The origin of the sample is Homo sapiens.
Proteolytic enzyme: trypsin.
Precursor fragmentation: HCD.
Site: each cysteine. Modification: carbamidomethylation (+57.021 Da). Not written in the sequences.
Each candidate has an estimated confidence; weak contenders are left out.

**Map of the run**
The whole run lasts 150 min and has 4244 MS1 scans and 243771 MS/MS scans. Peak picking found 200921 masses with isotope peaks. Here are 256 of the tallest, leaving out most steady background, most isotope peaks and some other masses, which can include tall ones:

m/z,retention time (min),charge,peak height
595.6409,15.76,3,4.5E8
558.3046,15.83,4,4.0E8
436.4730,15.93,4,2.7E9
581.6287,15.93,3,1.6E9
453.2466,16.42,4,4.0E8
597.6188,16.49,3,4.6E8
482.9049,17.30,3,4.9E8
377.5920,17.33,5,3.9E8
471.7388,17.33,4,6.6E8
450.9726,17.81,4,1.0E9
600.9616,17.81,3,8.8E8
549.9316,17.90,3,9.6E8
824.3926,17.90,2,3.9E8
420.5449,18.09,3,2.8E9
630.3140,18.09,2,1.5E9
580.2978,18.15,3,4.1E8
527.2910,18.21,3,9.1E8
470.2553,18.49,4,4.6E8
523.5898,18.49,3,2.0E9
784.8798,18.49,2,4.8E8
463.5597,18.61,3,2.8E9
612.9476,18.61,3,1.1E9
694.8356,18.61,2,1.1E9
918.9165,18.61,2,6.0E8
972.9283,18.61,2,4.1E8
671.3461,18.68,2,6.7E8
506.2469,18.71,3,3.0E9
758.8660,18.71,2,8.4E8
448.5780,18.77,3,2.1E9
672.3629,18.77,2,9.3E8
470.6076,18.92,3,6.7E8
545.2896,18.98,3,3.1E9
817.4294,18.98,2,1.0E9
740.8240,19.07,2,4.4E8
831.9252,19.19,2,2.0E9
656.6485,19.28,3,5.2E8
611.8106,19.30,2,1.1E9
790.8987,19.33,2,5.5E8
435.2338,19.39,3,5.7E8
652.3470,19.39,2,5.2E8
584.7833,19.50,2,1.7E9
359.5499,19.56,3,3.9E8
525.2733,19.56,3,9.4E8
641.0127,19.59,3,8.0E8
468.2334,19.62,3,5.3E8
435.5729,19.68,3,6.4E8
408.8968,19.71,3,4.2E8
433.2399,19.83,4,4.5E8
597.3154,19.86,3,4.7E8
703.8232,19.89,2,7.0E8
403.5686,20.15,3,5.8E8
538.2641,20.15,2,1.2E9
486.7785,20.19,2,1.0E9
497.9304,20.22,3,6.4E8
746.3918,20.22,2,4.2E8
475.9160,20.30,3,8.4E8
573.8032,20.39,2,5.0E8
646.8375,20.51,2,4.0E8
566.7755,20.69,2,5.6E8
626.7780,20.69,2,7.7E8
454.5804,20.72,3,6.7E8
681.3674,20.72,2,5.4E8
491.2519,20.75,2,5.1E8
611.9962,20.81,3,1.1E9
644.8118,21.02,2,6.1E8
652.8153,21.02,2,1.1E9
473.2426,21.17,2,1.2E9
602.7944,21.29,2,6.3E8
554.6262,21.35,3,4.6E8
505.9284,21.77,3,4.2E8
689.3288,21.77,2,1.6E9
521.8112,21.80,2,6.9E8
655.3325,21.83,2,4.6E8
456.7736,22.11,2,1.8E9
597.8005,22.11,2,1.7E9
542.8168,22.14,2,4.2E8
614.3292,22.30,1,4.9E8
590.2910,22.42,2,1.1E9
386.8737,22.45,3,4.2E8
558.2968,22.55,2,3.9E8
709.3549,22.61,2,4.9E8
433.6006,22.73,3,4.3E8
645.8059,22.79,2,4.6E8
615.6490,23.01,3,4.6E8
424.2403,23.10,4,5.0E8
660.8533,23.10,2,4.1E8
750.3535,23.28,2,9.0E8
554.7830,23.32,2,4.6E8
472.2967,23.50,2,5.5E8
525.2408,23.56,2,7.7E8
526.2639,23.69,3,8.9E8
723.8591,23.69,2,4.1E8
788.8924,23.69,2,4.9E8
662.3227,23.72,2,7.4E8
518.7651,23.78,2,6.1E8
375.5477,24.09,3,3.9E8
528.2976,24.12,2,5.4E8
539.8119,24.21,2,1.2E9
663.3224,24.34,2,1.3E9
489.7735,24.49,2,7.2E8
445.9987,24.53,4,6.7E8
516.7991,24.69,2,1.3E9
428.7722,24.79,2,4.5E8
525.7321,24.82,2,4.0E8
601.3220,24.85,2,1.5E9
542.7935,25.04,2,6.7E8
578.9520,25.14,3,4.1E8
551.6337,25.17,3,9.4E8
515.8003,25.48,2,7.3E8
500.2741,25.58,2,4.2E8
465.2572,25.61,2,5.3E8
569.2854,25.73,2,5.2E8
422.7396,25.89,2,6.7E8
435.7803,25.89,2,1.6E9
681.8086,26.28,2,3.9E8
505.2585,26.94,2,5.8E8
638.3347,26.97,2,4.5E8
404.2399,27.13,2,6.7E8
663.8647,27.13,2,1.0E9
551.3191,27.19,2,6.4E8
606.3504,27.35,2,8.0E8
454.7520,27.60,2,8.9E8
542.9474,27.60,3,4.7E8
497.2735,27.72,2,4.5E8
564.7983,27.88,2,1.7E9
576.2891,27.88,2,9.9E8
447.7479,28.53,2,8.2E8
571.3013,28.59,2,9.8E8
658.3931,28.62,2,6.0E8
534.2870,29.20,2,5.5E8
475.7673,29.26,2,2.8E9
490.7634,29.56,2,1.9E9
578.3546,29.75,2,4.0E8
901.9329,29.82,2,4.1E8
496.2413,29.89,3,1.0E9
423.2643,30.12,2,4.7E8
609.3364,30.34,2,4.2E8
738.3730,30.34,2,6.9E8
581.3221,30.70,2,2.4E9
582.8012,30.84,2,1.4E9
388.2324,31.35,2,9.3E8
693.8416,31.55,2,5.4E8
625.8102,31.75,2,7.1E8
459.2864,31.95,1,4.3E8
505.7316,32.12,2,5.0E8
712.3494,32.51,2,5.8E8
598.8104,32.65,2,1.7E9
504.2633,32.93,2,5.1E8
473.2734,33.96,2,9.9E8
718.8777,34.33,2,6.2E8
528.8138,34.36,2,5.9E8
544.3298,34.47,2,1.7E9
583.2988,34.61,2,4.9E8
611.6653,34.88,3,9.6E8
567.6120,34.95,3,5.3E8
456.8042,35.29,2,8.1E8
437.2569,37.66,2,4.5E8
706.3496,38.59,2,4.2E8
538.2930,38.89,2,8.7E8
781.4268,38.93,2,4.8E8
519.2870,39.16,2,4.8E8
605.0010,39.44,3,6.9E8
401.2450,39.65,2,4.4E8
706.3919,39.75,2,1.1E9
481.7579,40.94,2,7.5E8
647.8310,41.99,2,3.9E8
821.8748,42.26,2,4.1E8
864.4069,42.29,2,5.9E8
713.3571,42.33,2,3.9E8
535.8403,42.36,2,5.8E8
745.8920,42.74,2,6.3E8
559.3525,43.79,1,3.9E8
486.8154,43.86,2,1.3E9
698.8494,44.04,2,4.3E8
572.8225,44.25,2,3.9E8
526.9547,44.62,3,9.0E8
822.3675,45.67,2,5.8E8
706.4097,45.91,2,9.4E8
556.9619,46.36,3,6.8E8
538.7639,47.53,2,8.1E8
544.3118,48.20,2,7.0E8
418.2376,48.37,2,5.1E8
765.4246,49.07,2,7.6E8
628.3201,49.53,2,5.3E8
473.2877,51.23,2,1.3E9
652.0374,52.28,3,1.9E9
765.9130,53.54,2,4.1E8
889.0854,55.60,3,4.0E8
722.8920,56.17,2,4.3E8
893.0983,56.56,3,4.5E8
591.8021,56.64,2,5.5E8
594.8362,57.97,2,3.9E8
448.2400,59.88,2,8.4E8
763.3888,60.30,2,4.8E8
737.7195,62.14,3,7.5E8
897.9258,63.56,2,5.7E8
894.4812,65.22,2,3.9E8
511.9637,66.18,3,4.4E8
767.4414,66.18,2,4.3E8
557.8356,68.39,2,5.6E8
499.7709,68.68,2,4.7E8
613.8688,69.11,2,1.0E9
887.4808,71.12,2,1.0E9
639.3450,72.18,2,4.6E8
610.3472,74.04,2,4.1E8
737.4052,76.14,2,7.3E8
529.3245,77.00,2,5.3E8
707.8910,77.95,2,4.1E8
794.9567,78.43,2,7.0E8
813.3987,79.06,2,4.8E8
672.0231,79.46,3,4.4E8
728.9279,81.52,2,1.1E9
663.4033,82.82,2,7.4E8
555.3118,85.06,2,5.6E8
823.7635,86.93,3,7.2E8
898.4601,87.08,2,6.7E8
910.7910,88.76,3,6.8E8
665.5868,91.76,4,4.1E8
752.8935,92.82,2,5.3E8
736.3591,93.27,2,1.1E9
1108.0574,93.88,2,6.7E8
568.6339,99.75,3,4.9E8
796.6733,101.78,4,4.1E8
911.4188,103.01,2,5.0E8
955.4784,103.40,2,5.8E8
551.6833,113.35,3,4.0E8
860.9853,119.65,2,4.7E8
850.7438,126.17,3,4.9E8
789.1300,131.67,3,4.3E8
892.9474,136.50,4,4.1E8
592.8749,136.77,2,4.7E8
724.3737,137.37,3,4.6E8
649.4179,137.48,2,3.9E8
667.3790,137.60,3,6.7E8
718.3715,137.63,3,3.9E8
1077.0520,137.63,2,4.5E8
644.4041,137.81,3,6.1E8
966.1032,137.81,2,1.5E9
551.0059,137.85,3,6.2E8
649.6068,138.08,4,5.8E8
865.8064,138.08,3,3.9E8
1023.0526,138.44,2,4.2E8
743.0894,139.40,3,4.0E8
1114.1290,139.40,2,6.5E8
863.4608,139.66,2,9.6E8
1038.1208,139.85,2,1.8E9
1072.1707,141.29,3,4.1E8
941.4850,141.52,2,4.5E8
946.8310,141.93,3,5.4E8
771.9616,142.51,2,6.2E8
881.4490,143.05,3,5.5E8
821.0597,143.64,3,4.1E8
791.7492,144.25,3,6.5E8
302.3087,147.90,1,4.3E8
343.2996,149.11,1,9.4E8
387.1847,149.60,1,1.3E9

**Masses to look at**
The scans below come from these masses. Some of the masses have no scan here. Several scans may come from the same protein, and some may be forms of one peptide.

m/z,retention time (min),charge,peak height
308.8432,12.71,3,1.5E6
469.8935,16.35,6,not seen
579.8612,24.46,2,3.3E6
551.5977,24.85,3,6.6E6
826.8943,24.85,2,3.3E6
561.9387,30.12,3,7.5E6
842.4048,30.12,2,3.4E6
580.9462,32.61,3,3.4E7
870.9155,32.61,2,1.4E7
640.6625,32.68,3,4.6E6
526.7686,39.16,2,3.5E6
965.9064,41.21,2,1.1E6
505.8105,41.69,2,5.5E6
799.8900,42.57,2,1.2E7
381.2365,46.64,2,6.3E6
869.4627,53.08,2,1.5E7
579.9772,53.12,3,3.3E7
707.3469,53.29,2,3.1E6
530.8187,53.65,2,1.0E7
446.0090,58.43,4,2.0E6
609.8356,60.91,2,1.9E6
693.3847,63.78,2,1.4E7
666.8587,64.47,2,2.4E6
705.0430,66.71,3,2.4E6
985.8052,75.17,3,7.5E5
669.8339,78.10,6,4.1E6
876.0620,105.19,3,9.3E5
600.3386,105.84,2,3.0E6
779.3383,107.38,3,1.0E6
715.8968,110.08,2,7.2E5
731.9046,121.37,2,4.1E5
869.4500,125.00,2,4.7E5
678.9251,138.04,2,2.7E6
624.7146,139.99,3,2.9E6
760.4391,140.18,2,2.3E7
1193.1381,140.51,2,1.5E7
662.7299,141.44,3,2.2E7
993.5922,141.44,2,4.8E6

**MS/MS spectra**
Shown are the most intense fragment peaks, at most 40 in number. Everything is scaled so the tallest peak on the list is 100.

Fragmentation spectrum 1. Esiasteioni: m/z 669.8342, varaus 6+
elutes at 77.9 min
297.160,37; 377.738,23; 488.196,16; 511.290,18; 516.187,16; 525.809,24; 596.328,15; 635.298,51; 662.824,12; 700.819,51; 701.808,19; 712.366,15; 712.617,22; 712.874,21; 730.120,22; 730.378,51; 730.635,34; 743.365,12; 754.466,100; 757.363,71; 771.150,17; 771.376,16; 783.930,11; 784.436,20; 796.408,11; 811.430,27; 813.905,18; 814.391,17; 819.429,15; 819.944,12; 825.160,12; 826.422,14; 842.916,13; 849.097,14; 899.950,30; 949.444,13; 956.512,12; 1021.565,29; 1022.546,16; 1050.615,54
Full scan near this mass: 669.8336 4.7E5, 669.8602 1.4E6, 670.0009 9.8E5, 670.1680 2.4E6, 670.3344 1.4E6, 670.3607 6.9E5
Fragment assignments:
596.328,y6
811.430,y8 +SQ
1021.565,y10 +PI
511.290,y10^2+
783.930,y15^2+
819.429,y16^2+ +A
849.097,y24^3+
516.187,b4-H2O
784.436,y15^2+ iso1
Best hit: EMSWIADTYASTIGHYDINAHACVTGKPISQGGIHGR 60%

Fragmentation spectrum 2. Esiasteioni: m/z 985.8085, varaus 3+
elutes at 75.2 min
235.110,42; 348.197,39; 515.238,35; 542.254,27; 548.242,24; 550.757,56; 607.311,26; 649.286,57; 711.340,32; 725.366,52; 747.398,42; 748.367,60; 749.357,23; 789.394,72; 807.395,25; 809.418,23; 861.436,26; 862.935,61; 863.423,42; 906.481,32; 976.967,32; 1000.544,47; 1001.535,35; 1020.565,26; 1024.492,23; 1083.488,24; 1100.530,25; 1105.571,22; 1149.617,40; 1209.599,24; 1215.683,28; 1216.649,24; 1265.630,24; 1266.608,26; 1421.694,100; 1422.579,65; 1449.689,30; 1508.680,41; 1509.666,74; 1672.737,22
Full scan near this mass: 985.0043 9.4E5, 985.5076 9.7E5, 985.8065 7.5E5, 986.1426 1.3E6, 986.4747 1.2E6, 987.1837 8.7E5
Fragment assignments:
548.242,y6
649.286,y7 +T
748.367,y8 +V
861.436,y9 +I
1024.492,y10 +Y
1209.599,y12 +GQ
711.340,y14^2+ +PD
1508.680,y15 +S
515.238,b9^2+
550.757,b10^2+ +A
1083.488,b10-NH3
542.254,b10-NH3^2+
1266.608,b12-H2O
807.395,b15-H2O^2+
348.197,int. LAY
Best hit: QQGHFNSMVALAYSPDGQYIVTGGDDGK 90%

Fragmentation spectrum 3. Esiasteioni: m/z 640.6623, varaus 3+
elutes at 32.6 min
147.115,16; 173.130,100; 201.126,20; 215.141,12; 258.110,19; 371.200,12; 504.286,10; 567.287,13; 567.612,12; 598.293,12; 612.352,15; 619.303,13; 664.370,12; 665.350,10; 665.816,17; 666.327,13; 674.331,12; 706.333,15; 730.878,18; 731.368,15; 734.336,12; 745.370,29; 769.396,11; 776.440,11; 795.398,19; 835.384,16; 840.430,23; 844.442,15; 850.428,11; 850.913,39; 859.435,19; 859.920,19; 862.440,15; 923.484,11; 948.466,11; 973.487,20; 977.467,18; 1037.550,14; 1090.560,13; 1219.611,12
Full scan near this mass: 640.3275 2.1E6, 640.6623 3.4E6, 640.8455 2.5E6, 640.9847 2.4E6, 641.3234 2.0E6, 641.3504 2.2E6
Fragment assignments:
147.115,y1 +K
977.467,y8
1090.560,y9 +I
1219.611,y10 +E
665.816,y11-H2O^2+
201.126,a2
Best hit: DLPFVEEIKEGECQVK 90%

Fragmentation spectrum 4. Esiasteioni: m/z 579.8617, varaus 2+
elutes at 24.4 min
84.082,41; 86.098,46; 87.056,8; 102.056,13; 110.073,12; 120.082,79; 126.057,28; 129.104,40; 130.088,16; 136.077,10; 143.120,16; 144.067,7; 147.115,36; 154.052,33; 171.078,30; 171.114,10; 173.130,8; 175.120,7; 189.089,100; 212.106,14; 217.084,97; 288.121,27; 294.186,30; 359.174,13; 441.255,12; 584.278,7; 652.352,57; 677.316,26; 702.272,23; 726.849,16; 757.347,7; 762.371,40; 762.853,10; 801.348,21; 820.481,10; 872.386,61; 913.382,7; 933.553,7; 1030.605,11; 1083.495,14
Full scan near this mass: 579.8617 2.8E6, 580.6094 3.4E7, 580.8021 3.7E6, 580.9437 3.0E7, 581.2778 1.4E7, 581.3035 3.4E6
Fragment assignments:
175.120,y1 +R
820.481,y7
933.553,y8 +L
1030.605,y9 +P
84.082,Imm-K-NH3
86.098,Imm-L/I
136.077,Imm-Y
Best hit: KPLYVALAQR 80%

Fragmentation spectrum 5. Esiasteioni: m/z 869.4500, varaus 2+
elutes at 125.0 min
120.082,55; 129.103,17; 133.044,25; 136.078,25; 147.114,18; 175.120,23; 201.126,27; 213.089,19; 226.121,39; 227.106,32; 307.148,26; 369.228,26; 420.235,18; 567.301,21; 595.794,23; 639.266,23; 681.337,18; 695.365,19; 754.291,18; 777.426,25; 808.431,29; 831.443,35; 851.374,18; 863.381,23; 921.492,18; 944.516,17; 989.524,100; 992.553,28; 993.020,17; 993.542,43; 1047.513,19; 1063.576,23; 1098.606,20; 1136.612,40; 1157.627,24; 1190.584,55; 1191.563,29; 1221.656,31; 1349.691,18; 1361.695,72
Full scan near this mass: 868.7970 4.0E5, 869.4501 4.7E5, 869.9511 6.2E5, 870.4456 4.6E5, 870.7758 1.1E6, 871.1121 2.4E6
Fragment assignments:
147.114,y1 +K
307.148,y2 +C
420.235,y3 +L
567.301,y4 +F
695.365,y5 +Q
808.431,y6 +L
992.553,y8 +AI
1063.576,y9 +A
1221.656,y11 +GT
129.103,y1-H2O
201.126,a2
120.082,Imm-F
133.044,Imm-C(cam)
Best hit: EVCGAGTAAILQFLCK 99%

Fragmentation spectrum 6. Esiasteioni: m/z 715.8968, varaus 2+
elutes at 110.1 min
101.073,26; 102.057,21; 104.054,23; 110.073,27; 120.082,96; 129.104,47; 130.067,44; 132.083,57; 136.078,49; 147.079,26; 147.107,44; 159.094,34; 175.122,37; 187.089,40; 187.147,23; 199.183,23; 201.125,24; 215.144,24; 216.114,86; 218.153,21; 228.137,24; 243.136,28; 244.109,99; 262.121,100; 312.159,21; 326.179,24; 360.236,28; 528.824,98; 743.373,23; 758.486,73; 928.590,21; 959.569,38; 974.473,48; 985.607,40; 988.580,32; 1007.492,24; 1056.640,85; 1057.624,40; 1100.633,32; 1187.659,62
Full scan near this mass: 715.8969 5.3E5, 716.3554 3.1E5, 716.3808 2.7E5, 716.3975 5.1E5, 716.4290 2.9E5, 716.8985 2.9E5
Fragment assignments:
218.153,y2 +AK
758.486,y8
928.590,y10 +GI
985.607,y11 +G
1100.633,y12 +D
1187.659,y13 +S
244.109,b2 +GW
129.104,y1-H2O
201.125,y2-NH3
216.114,a2
228.137,int. GGI
159.094,Imm-W
Best hit: GWSDGGITALIAAAK 90%

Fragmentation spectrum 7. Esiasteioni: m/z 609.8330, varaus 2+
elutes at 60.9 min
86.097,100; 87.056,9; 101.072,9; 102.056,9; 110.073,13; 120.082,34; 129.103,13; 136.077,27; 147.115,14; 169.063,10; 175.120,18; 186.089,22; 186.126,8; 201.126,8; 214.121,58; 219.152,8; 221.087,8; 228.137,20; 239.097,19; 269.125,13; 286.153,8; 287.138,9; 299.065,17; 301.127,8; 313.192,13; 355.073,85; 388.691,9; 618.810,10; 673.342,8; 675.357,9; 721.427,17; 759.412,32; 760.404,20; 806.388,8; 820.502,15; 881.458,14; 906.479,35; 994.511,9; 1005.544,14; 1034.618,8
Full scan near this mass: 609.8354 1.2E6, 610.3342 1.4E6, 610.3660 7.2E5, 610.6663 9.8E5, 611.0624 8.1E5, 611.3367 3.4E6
Fragment assignments:
175.120,y1 +R
759.412,y7
906.479,y8 +F
1005.544,y9 +V
214.121,b2 +VN
313.192,b3 +V
186.126,a2
201.126,int. LS
86.097,Imm-L/I
87.056,Imm-N
102.056,Imm-E
120.082,Imm-F
Best hit: VNVFSELSAPR 45%

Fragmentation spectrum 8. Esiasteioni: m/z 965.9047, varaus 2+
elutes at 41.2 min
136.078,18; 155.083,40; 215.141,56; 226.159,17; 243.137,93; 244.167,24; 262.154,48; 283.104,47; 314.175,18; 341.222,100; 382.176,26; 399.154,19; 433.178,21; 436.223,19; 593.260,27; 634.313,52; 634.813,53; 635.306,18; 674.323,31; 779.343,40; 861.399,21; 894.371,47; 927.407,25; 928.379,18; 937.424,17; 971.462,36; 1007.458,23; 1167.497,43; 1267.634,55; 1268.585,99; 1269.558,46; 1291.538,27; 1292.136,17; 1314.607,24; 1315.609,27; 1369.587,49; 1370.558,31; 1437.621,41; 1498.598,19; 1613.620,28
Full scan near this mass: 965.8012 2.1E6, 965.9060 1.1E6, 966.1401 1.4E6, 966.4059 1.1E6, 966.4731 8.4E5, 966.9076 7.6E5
Fragment assignments:
262.154,y2 +SR
593.260,y5 +TDD
779.343,y6 +W
894.371,y7 +D
1007.458,y8 +I
1167.497,y9 +C
1369.587,y11 +TT
155.083,b2 +GP
433.178,b4 +YD
928.379,y15-H2O^2+
136.078,Imm-Y
Best hit: GPYDETTCIDWTDDSR 99%

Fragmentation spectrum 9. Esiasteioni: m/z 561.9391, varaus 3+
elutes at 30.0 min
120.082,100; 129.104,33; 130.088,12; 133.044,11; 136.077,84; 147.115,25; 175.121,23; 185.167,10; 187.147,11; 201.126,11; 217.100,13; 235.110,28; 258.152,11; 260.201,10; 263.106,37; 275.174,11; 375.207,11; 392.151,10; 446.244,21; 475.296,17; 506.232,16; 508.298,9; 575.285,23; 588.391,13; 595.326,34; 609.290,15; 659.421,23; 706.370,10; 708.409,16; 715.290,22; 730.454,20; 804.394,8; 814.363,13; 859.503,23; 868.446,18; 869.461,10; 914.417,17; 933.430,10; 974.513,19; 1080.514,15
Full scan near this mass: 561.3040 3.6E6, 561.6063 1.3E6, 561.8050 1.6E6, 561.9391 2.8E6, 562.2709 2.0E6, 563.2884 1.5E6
Fragment assignments:
175.121,y1 +R
375.207,y3 +AE
446.244,y4 +A
575.285,y5 +E
804.394,y7 +TQ
933.430,y8 +E
1080.514,y9 +F
609.290,y10^2+ +H
506.232,int. FETQ
120.082,Imm-F
136.077,Imm-Y
Best hit: YGFVHFETQEAAER 99%

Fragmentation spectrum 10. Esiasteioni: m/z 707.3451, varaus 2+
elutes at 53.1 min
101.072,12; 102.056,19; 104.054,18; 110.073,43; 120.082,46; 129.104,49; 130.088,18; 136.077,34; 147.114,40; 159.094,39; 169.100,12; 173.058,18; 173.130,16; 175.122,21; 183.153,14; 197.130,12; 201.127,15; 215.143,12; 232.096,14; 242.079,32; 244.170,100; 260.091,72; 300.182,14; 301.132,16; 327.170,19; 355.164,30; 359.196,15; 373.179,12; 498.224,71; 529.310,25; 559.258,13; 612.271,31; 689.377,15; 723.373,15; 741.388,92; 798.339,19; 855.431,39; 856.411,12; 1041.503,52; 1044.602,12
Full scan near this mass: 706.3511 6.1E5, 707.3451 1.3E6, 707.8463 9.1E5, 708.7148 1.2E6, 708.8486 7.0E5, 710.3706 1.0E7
Fragment assignments:
147.114,y1 +K
244.170,y2 +P
359.196,y3 +D
741.388,y7
855.431,y8 +N
1041.503,y9 +W
173.058,b2 +DG
260.091,b3 +S
373.179,b4 +I
559.258,b5 +W
129.104,y1-H2O
130.088,y1-NH3
723.373,y7-H2O
242.079,b3-H2O
355.164,b4-H2O
232.096,a3
173.130,int. SI-CO
201.127,int. SI
301.132,int. WN
498.224,int. PDGID
159.094,Imm-W
Best hit: DGSIWNPDGIDPK 99%

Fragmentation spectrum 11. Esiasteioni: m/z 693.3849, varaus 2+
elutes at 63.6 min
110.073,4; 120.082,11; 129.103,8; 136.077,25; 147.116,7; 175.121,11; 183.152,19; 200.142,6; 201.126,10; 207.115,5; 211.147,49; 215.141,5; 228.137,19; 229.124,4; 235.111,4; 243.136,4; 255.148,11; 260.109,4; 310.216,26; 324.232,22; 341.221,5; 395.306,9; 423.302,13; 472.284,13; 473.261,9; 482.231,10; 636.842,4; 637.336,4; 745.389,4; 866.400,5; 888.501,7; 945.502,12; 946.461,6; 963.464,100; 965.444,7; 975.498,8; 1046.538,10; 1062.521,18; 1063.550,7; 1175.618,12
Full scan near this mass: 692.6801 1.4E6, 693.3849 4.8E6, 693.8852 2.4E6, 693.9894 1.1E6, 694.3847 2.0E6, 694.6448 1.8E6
Fragment assignments:
175.121,y1 +R
866.400,y7
963.464,y8 +P
482.231,y8^2+
1062.521,y9 +V
1175.618,y10 +I
636.842,y11^2+ +P
211.147,b2 +IP
324.232,b3 +I
423.302,b4 +V
183.152,a2
395.306,a4
310.216,int. PIV
120.082,Imm-F
Best hit: IPIVPTAEFQDR 99%

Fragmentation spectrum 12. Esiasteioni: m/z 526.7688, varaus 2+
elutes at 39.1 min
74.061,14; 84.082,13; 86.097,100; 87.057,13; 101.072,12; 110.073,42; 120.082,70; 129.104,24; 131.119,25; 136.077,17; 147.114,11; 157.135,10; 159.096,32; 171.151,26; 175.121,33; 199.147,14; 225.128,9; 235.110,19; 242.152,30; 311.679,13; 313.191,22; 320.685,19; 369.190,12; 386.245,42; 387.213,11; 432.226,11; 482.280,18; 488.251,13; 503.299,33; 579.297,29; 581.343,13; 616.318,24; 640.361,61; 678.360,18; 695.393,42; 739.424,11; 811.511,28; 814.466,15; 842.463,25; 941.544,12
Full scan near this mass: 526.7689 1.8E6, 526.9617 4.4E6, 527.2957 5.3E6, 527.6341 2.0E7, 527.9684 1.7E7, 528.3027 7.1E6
Fragment assignments:
175.121,y1 +R
432.226,y4 +GAE
579.297,y5 +F
678.360,y6 +V
74.061,Imm-T
120.082,Imm-F
Best hit: STWVFGAER 75%

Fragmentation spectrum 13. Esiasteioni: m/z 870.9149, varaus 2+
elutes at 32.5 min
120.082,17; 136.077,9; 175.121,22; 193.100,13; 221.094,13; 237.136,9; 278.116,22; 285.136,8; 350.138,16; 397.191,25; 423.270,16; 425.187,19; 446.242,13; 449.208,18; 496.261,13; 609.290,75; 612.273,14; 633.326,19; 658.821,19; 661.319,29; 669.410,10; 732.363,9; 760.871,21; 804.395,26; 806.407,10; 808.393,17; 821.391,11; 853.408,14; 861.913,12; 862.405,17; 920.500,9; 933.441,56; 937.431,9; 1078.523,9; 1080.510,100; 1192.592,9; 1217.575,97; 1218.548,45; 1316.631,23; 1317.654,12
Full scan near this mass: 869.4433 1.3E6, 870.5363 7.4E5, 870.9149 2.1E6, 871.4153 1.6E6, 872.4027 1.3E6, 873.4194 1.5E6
Against scan 9, the neutral mass is about 57.02 Da heavier. The peaks in common include scan 9's y1, y4, y7, y8, y9 and y10^2+.
Fragment assignments:
175.121,y1 +R
446.242,y4 +AAE
804.395,y7 +TQE
933.441,y8 +E
1080.510,y9 +F
1217.575,y10 +H
609.290,y10^2+
1316.631,y11 +V
658.821,y11^2+
732.363,y12^2+ +F
760.871,y13^2+ +G
221.094,b2 +GY
278.116,b3 +G
425.187,b4 +F
661.319,b6 +VH
808.393,b7 +F
937.431,b8 +E
193.100,a2
397.191,a4
633.326,a6
861.913,precursor-H2O^2+
862.405,precursor-NH3^2+
237.136,int. VH
285.136,int. HF
120.082,Imm-F
136.077,Imm-Y
Best hit: GYGFVHFETQEAAER 99%

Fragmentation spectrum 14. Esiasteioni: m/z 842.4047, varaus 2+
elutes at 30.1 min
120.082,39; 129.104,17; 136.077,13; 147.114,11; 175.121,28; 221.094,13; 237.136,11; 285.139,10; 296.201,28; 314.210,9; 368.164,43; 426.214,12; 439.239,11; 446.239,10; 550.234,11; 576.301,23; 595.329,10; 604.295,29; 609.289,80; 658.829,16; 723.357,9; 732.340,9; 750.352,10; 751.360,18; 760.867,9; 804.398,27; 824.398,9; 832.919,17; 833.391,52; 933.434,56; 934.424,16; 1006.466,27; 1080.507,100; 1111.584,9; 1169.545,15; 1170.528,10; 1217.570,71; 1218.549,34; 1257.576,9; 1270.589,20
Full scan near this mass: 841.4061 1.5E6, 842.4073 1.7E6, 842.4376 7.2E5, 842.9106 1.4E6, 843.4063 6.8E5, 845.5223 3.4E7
Same neutral mass as scan 9, at another charge and at about the same time. Recurring here: that scan's y1, y4, y7, y8, y9 and y10^2+.
Fragment assignments:
175.121,y1 +R
446.239,y4 +AAE
804.398,y7 +TQE
933.434,y8 +E
1080.507,y9 +F
1217.570,y10 +H
609.289,y10^2+
658.829,y11^2+ +V
760.867,y13^2+ +GF
221.094,b2 +YG
368.164,b3 +F
604.295,b5 +VH
751.360,b6 +F
723.357,y12-H2O^2+
576.301,a5
833.391,precursor-H2O^2+
237.136,int. VH
285.139,int. HF
120.082,Imm-F
136.077,Imm-Y
Best hit: YGFVHFETQEAAER 99%

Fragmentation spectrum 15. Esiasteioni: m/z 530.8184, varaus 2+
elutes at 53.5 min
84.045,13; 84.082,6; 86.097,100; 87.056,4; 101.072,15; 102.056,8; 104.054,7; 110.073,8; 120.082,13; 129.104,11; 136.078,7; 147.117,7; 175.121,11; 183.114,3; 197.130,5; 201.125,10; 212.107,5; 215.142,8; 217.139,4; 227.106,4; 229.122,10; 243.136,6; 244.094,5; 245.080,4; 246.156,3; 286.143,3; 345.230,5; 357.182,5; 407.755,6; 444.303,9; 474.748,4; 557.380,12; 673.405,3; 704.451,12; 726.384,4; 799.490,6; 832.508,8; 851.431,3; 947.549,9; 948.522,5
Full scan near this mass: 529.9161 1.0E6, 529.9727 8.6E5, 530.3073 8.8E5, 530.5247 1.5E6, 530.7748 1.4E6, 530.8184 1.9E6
Fragment assignments:
175.121,y1 +R
246.156,y2 +A
345.230,y3 +V
444.303,y4 +V
557.380,y5 +L
704.451,y6 +F
832.508,y7 +Q
947.549,y8 +D
229.122,b2 +ID
357.182,b3 +Q
201.125,a2
244.094,int. DQ
84.045,Imm-Q-NH3
86.097,Imm-L/I
101.072,Imm-Q
120.082,Imm-F
Best hit: IDQFLVVAR 99%

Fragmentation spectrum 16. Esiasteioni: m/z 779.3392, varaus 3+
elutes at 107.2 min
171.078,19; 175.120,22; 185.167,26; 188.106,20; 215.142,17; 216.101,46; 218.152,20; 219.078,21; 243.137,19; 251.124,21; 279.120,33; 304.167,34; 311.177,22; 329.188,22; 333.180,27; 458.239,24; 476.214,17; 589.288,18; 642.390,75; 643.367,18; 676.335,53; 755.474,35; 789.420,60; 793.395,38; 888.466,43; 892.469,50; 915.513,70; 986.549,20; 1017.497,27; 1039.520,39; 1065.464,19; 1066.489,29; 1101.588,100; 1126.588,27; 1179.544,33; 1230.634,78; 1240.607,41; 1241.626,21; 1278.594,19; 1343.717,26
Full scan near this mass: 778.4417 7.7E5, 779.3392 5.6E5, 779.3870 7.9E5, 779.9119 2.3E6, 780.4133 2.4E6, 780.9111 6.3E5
Fragment assignments:
219.078,a2
Best hit: DMEYFFGENWEEQVQCPK 60%

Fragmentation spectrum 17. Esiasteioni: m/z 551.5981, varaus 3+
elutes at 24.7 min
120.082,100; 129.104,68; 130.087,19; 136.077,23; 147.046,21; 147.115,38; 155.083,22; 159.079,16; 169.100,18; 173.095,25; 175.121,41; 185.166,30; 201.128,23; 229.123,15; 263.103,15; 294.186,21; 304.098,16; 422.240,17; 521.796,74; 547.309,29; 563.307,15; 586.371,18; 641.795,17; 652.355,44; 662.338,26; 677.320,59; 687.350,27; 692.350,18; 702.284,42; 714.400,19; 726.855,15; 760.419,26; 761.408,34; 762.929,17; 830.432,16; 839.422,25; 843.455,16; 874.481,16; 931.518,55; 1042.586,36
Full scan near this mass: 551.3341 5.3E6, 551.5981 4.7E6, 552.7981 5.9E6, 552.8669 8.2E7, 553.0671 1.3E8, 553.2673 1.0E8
Fragment assignments:
147.115,y1 +K
294.186,y2 +F
652.355,y5 +PNF
641.795,y10^2+
677.320,y11^2+ +A
726.855,y12^2+ +V
129.104,y1-H2O
130.087,y1-NH3
173.095,a2
120.082,Imm-F
Best hit: EAVADREDDPNFFK 90%

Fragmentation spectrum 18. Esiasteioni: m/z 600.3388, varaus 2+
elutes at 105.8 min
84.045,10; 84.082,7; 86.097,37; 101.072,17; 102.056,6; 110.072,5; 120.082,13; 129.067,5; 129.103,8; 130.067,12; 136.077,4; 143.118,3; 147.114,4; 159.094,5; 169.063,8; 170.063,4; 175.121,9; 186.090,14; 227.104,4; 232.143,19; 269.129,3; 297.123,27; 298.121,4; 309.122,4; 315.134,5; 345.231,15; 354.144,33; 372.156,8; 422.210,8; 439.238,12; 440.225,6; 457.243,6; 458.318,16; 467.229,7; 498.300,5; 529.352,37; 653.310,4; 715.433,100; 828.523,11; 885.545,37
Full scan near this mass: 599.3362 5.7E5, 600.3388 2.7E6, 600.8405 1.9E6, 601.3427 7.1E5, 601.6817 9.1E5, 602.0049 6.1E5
Fragment assignments:
175.121,y1 +R
232.143,y2 +G
345.231,y3 +L
458.318,y4 +L
529.352,y5 +A
715.433,y6 +W
828.523,y7 +I
885.545,y8 +G
315.134,b3 +EGQ
372.156,b4 +G
169.063,b2-H2O
297.123,b3-H2O
354.144,b4-H2O
467.229,b5-H2O
653.310,b6-H2O
102.056,a1
186.090,int. GQ
84.045,Imm-E-H2O
86.097,Imm-L/I
101.072,Imm-Q
159.094,Imm-W
Best hit: EGQGIWALLGR 99%

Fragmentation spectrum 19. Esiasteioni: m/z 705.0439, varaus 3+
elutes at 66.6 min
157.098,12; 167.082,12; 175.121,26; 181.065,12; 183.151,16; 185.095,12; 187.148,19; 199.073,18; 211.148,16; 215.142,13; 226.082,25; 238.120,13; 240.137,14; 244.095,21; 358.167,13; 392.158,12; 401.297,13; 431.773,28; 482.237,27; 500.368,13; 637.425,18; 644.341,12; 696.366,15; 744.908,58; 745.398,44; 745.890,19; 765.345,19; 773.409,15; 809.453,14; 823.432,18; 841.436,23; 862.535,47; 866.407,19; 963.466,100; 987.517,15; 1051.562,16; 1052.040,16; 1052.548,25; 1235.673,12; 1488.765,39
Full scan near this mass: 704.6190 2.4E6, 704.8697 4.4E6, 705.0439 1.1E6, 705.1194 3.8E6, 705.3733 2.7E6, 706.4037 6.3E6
Fragment assignments:
175.121,y1 +R
765.345,y6
866.407,y7 +T
963.466,y8 +P
482.237,y8^2+
841.436,b8
1051.562,b10 +PI
823.432,b8-H2O
Best hit: FGK[+43.0058]HGGTIPIVPTAEFQDR 30%

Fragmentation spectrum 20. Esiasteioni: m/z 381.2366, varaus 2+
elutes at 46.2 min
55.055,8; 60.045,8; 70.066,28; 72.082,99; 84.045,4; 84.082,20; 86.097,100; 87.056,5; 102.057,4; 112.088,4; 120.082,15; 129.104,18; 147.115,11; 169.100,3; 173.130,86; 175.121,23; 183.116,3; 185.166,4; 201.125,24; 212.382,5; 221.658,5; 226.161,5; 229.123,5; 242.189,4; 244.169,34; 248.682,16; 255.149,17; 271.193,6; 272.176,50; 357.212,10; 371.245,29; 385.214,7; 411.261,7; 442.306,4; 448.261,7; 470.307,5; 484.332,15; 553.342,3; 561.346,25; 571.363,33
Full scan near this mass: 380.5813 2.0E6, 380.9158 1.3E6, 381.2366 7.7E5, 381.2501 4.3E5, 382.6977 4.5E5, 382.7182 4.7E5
Fragment assignments:
147.115,y1 +K
244.169,y2 +P
448.261,y4 +GF
561.346,y5 +L
201.125,b2 +SI
129.104,y1-H2O
183.116,b2-H2O
60.045,a1
173.130,a2
70.066,Imm-P
84.082,Imm-K-NH3
86.097,Imm-L/I
120.082,Imm-F
Best hit: SILGFPK 95%

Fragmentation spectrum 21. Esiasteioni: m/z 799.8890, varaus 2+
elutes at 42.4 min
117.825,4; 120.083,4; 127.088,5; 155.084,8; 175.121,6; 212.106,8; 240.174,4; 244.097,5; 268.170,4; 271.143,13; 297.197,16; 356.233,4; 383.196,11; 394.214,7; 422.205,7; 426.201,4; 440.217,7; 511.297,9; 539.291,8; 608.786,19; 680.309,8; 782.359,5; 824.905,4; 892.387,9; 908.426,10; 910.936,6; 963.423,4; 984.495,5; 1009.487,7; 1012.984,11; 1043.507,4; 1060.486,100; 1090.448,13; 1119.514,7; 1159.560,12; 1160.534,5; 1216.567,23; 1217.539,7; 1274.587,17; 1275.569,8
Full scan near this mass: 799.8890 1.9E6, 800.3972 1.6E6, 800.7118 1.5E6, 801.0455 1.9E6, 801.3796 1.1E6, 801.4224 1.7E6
Fragment assignments:
175.121,y1 +R
680.309,y6
892.387,y8 +PD
963.423,y9 +A
1060.486,y10 +P
1159.560,y11 +V
1274.587,y12 +D
155.084,b2 +GP
212.106,b3 +G
440.217,b5 +ID
539.291,b6 +V
422.205,b5-H2O
1119.514,b12-H2O
127.088,a2
511.297,a6
268.170,int. PGI
383.196,int. PGID
Best hit: GPGIDVPAPDMSTGER 99%

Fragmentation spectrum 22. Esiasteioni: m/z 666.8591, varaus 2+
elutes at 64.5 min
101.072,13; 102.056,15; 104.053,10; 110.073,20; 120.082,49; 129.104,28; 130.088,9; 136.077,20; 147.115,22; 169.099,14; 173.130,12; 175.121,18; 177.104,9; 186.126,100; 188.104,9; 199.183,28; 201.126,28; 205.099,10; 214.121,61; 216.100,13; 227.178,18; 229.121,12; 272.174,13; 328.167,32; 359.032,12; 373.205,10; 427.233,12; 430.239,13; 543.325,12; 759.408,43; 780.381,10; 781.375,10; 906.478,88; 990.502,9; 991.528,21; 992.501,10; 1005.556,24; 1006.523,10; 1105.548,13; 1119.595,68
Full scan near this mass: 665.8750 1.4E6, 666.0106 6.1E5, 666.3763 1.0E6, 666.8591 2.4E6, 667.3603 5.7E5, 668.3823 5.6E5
Fragment assignments:
175.121,y1 +R
272.174,y2 +P
430.239,y4 +SA
543.325,y5 +L
759.408,y7 +SE
906.478,y8 +F
1005.556,y9 +V
1119.595,y10 +N
214.121,b2 +NV
328.167,b3 +N
427.233,b4 +V
990.502,b9
186.126,a2
169.099,int. AP
173.130,int. LS-CO
201.126,int. LS
102.056,Imm-E
120.082,Imm-F
Best hit: NVNVFSELSAPR 99%

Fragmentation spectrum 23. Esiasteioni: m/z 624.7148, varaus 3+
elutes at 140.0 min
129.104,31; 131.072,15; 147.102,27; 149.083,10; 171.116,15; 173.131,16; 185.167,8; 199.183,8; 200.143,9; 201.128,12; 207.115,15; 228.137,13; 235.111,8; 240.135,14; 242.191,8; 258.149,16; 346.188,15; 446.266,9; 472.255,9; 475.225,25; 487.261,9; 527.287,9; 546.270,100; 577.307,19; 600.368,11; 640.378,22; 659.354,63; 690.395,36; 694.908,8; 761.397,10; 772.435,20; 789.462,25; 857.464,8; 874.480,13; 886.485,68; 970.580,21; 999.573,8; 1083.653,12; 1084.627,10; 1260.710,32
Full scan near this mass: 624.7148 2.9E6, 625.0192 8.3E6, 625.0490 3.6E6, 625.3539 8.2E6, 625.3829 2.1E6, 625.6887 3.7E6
Fragment assignments:
446.266,y4
577.307,y5 +M
690.395,y6 +I
789.462,y7 +V
1260.710,y12
694.908,y13^2+ +K
171.116,b2 +LG
258.149,b3 +S
970.580,b10
1083.653,b11 +L
129.104,y1-H2O
772.435,y7-NH3
240.135,b3-H2O
Best hit: LGSLLKPGGFLVIMDALK 99%

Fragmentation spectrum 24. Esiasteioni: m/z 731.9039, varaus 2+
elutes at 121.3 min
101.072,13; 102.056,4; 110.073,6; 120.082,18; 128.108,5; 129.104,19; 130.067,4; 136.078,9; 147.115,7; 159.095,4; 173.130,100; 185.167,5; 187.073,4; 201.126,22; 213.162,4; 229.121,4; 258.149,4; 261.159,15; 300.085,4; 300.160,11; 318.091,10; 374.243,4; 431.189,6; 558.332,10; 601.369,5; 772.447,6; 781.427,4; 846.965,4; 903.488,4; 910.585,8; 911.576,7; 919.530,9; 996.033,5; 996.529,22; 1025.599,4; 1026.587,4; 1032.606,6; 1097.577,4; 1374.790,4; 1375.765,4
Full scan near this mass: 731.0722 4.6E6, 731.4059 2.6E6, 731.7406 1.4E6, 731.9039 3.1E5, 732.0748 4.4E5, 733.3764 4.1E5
Fragment assignments:
147.115,y1 +K
558.332,y5
772.447,y7 +TL
919.530,y8 +F
1032.606,y9 +L
318.091,b3 +DSD
129.104,y1-H2O
300.085,b3-H2O
120.082,Imm-F
Best hit: DSDILFTLPNLSK 99%

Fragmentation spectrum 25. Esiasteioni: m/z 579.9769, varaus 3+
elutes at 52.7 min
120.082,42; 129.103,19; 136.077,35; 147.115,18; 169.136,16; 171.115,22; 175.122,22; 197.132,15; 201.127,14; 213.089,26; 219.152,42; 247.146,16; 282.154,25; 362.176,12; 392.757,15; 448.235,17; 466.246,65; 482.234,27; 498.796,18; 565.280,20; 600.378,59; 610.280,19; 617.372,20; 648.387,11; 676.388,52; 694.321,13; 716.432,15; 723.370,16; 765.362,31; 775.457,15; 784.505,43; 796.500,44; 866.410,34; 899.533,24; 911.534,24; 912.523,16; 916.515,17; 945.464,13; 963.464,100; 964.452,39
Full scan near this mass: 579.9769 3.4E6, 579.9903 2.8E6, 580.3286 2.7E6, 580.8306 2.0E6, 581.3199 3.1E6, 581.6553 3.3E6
Relative to scan 11, the neutral mass is about 352.15 Da heavier. The peaks in common include that scan's y1, y7, y8 and y8^2+. Shifted by that mass: scan 11's b3 to 676.388 (b7 here), b4 to 775.457 (b8 here).
Fragment assignments:
175.122,y1 +R
565.280,y4 +FQD
694.321,y5 +E
765.362,y6 +A
866.410,y7 +T
963.464,y8 +P
482.234,y8^2+
466.246,b5
282.154,b6^2+ +P
676.388,b7 +I
775.457,b8 +V
945.464,y8-H2O
448.235,b5-H2O
648.387,a7
169.136,int. VP-CO
197.132,int. VP
120.082,Imm-F
Best hit: HGGTIPIVPTAEFQDR 99%
Looks chimeric with: VFDPVPVGVTK, 2+, precursor 579.34. Ions: y1 147.115, b2 247.146, b3 362.176, y6 600.378, y8 796.500, y9 911.534

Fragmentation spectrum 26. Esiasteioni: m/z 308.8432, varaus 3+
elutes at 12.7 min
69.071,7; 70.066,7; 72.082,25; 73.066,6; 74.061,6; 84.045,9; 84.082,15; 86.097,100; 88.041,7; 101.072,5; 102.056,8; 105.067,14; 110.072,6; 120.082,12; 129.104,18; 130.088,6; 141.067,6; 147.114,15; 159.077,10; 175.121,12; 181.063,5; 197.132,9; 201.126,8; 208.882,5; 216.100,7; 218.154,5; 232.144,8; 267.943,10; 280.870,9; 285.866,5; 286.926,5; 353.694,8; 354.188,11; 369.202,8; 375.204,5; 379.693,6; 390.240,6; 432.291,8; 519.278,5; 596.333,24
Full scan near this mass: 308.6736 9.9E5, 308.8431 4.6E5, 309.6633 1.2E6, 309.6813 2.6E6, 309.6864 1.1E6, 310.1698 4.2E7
Fragment assignments:
175.121,y1 +R
232.144,y2 +G
369.202,y3 +H
596.333,y6 +GGI
201.126,b2 +IS
354.188,y7-NH3^2+
84.045,Imm-Q-NH3
86.097,Imm-L/I
101.072,Imm-Q
110.072,Imm-H
Best hit: ISQGGIHGR 98%

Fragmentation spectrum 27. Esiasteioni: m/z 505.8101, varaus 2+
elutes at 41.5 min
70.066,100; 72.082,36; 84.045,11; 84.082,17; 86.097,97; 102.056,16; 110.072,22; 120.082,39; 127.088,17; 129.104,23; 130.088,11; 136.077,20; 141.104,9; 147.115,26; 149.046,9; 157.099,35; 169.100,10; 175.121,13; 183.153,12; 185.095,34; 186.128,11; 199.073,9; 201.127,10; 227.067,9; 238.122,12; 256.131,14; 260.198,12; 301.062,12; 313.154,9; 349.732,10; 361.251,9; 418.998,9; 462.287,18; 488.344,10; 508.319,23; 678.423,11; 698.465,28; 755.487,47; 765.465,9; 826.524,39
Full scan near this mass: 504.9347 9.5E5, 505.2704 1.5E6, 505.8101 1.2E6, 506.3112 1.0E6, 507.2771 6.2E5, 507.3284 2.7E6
Fragment assignments:
175.121,y1 +R
698.465,y6
349.732,y6^2+
755.487,y7 +G
826.524,y8 +A
462.287,y9^2+ +P
185.095,b2 +SP
256.131,b3 +A
313.154,b4 +G
238.122,b3-H2O
157.099,a2
141.104,int. PA-CO
169.100,int. PA
201.127,int. LS
70.066,Imm-P
86.097,Imm-L/I
Best hit: SPAGPILSIR 99%

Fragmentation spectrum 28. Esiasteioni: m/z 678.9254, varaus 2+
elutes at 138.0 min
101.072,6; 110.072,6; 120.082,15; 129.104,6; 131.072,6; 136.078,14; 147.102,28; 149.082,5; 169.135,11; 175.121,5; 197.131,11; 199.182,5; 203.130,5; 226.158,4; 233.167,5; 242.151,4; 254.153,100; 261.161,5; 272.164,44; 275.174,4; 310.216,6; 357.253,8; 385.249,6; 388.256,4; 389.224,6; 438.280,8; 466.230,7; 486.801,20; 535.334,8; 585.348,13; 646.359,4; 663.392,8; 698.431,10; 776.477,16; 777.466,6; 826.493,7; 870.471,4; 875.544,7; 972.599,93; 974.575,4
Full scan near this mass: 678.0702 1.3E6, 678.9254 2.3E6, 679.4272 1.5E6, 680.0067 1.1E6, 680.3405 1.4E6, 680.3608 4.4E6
Fragment assignments:
275.174,y2 +QK
388.256,y3 +L
535.334,y4 +F
663.392,y5 +Q
776.477,y6 +I
875.544,y7 +V
438.280,y7^2+
972.599,y8 +P
486.801,y8^2+
272.164,b3 +GTL
385.249,b4 +L
129.104,y1-H2O
646.359,y5-NH3
254.153,b3-H2O
357.253,a4
169.135,int. PV-CO
197.131,int. PV
233.167,int. FL-CO
242.151,int. IQ
261.161,int. FL
310.216,int. LPV
389.224,int. IQF
585.348,int. PVIQF
698.431,int. PVIQFL
101.072,Imm-Q
120.082,Imm-F
Best hit: GTLLPVIQFLQK 99%

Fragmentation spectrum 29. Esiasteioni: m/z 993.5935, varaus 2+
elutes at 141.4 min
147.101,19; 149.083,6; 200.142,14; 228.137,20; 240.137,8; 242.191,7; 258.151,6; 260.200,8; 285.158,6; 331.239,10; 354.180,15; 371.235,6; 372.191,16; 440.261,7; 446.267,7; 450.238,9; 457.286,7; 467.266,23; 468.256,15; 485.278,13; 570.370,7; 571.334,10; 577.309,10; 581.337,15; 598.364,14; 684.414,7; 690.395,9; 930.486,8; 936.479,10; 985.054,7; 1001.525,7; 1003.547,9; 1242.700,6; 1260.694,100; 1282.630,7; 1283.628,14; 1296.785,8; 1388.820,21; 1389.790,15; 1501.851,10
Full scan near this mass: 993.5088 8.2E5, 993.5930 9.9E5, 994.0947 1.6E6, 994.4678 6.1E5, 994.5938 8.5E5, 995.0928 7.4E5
Relative to scan 23, the neutral mass is about 114.05 Da heavier. The peaks in common include that scan's y4, y5 and y6. Moved by the same mass: that scan's b2 to 285.158 (b3 here), b3 to 372.191 (b4 here).
Fragment assignments:
260.200,y2 +LK
331.239,y3 +A
446.267,y4 +D
577.309,y5 +M
690.395,y6 +I
1388.820,y13
228.137,b2 +NL
285.158,b3 +G
372.191,b4 +S
485.278,b5 +L
598.364,b6 +L
1296.785,b13
242.191,y2-H2O
1242.700,y12-H2O
354.180,b4-H2O
467.266,b5-H2O
468.256,b5-NH3
581.337,b6-NH3
200.142,a2
457.286,a5
570.370,a6
240.137,int. LGS-H2O
258.151,int. LGS
371.235,int. LGSL
571.334,int. PGGFLV
Best hit: NLGSLLKPGGFLVIMDALK 99%

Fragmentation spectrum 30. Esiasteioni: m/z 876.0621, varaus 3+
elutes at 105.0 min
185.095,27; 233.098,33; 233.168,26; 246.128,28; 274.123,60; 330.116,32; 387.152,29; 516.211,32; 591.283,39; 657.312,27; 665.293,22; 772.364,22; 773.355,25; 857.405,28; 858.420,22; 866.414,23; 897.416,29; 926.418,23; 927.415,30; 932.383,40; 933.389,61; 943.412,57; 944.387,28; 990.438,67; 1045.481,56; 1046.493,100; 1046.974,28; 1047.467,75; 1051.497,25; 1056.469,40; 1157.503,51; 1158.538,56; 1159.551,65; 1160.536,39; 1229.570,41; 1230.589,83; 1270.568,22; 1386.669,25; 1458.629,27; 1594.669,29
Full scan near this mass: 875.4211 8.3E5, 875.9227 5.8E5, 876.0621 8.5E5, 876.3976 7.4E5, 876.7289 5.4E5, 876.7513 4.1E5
Fragment assignments:
387.152,y3 +HAC
1157.503,y10
1270.568,y11 +I
1458.629,y13 +ST
897.416,y16^2+ +TYA
990.438,y18^2+ +AD
1046.974,y19^2+ +I
330.116,b3-H2O
233.098,a2
Best hit: EMSWIADTYASTIGHYDINAHAC 90%

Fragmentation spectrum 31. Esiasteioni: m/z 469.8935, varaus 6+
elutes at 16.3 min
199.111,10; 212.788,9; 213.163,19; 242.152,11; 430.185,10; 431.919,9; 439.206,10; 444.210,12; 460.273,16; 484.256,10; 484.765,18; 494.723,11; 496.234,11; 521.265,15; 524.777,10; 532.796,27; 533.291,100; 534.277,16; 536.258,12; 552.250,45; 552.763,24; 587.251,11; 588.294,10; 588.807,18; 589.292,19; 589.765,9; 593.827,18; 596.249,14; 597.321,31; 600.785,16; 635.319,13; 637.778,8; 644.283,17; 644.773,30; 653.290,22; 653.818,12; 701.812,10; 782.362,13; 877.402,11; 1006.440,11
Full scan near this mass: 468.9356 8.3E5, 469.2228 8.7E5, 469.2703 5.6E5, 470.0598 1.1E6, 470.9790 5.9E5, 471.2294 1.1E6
Fragment assignments:
877.402,y7
439.206,y7^2+
1006.440,y8 +E
552.250,y9^2+ +P
600.785,y10^2+ +P
213.163,b2 +VI
494.723,y8-H2O^2+
Best hit: VIQWCTHHKDDPPPPEDDENKEK 60%

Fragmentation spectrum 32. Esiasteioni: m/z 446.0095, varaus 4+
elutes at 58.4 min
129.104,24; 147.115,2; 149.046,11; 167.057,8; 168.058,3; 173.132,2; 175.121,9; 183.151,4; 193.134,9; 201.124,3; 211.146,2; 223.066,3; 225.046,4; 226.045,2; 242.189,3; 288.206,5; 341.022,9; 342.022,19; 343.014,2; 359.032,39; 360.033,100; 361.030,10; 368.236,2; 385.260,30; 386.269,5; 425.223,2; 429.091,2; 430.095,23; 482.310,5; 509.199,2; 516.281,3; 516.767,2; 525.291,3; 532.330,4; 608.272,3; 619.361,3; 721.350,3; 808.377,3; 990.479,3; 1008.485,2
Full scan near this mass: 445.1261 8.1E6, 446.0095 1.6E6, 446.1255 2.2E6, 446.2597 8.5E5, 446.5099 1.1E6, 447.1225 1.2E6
Fragment assignments:
175.121,y1 +R
288.206,y2 +I
385.260,y3 +P
193.134,y3^2+
532.330,y4 +F
619.361,y5 +S
242.189,b2 +IK
425.223,b7^2+
525.291,b9^2+ +LS
368.236,y3-NH3
516.281,b9-H2O^2+
509.199,int. PCNH
608.272,int. PCNHV
721.350,int. PCNHVL
Best hit: IKPCNHVLSLSFPIR 99%

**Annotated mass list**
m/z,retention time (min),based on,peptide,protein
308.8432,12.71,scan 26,ISQGGIHGR,GLUD1 (or a close relative)
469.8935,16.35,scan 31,VIQWCTHHKDDPPPPEDDENKEK (uncertain),"SKP1, if the peptide is right"
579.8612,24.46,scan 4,KPLYVALAQR (uncertain),"PABPC1 (or a close relative), if the peptide is right"
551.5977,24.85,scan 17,EAVADREDDPNFFK,GLUD1
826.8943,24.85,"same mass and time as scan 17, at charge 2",EAVADREDDPNFFK,GLUD1
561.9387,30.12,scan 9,YGFVHFETQEAAER,PABPC1
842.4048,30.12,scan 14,YGFVHFETQEAAER,PABPC1
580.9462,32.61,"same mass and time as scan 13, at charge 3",GYGFVHFETQEAAER,PABPC1
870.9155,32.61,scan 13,GYGFVHFETQEAAER,PABPC1
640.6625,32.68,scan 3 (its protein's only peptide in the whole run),DLPFVEEIKEGECQVK,SGO2 (rests on one peptide)
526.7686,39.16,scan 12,STWVFGAER (uncertain),"PWP2, if the peptide is right"
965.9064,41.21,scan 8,GPYDETTCIDWTDDSR,PWP2
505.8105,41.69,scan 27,SPAGPILSIR,PABPC1 (or a close relative)
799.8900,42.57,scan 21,GPGIDVPAPDMSTGER,GLUD1
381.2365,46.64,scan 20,SILGFPK,GLUD1 (or a close relative)
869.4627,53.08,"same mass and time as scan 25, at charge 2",HGGTIPIVPTAEFQDR,GLUD1
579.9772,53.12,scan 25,HGGTIPIVPTAEFQDR,GLUD1
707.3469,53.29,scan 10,DGSIWNPDGIDPK,GLUD1 (or a close relative)
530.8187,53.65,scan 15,IDQFLVVAR,MTA2 (or a close relative)
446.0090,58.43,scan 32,IKPCNHVLSLSFPIR,GLUD1 (or a close relative)
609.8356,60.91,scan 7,VNVFSELSAPR (only a guess),"GPRC5A, if the peptide is right"
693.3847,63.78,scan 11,IPIVPTAEFQDR,GLUD1
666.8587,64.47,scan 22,NVNVFSELSAPR,GPRC5A
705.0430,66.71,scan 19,FGK[+43.0058]HGGTIPIVPTAEFQDR (only a guess),"GLUD1, if the peptide is right"
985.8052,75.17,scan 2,QQGHFNSMVALAYSPDGQYIVTGGDDGK,PWP2
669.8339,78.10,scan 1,EMSWIADTYASTIGHYDINAHACVTGKPISQGGIHGR (uncertain),"GLUD1 (or a close relative), if the peptide is right"
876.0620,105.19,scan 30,EMSWIADTYASTIGHYDINAHAC,GLUD1 (or a close relative)
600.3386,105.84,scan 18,EGQGIWALLGR,PHF14
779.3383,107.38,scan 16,DMEYFFGENWEEQVQCPK (uncertain),"HMOX2, if the peptide is right"
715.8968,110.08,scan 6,GWSDGGITALIAAAK,BPHL
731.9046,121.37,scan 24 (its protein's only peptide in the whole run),DSDILFTLPNLSK,GINM1 (rests on one peptide)
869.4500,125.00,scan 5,EVCGAGTAAILQFLCK,LRSAM1
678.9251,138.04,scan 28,GTLLPVIQFLQK,PWP2
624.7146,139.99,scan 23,LGSLLKPGGFLVIMDALK,NNMT
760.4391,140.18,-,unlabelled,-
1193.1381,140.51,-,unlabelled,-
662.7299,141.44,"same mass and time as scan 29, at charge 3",NLGSLLKPGGFLVIMDALK,NNMT
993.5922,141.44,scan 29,NLGSLLKPGGFLVIMDALK,NNMT

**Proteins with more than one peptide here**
- Scans 2, 8 and 28: 3 peptides of Periodic tryptophan protein 2 homolog (PWP2, Q15269). These scans cover residues 142-157, 369-396 and 839-850 of its 919 residues. Scan 12 may belong here too.
- Scans 9, 13, 14 and 27: 3 peptides of Polyadenylate-binding protein 1 (PABPC1, P11940). These scans cover residues 32-41 and 139-153 of its 636 residues. 1 of the peptides could also come from a close relative. Scan 4 may belong here too.
- Scans 10, 11, 17, 20, 21, 25, 26, 30 and 32: 9 peptides of Glutamate dehydrogenase 1, mitochondrial (GLUD1, P00367). These scans cover residues 55-68, 109-123, 216-254, 260-268, 334-346, 357-363 and 481-496 of its 558 residues. 5 of the peptides could also come from a close relative. Scans 1 and 19 may belong here too.
- Scans 23 and 29: 2 peptides of Nicotinamide N-methyltransferase (NNMT, P40261). These scans cover residues 182-200 of its 264 residues.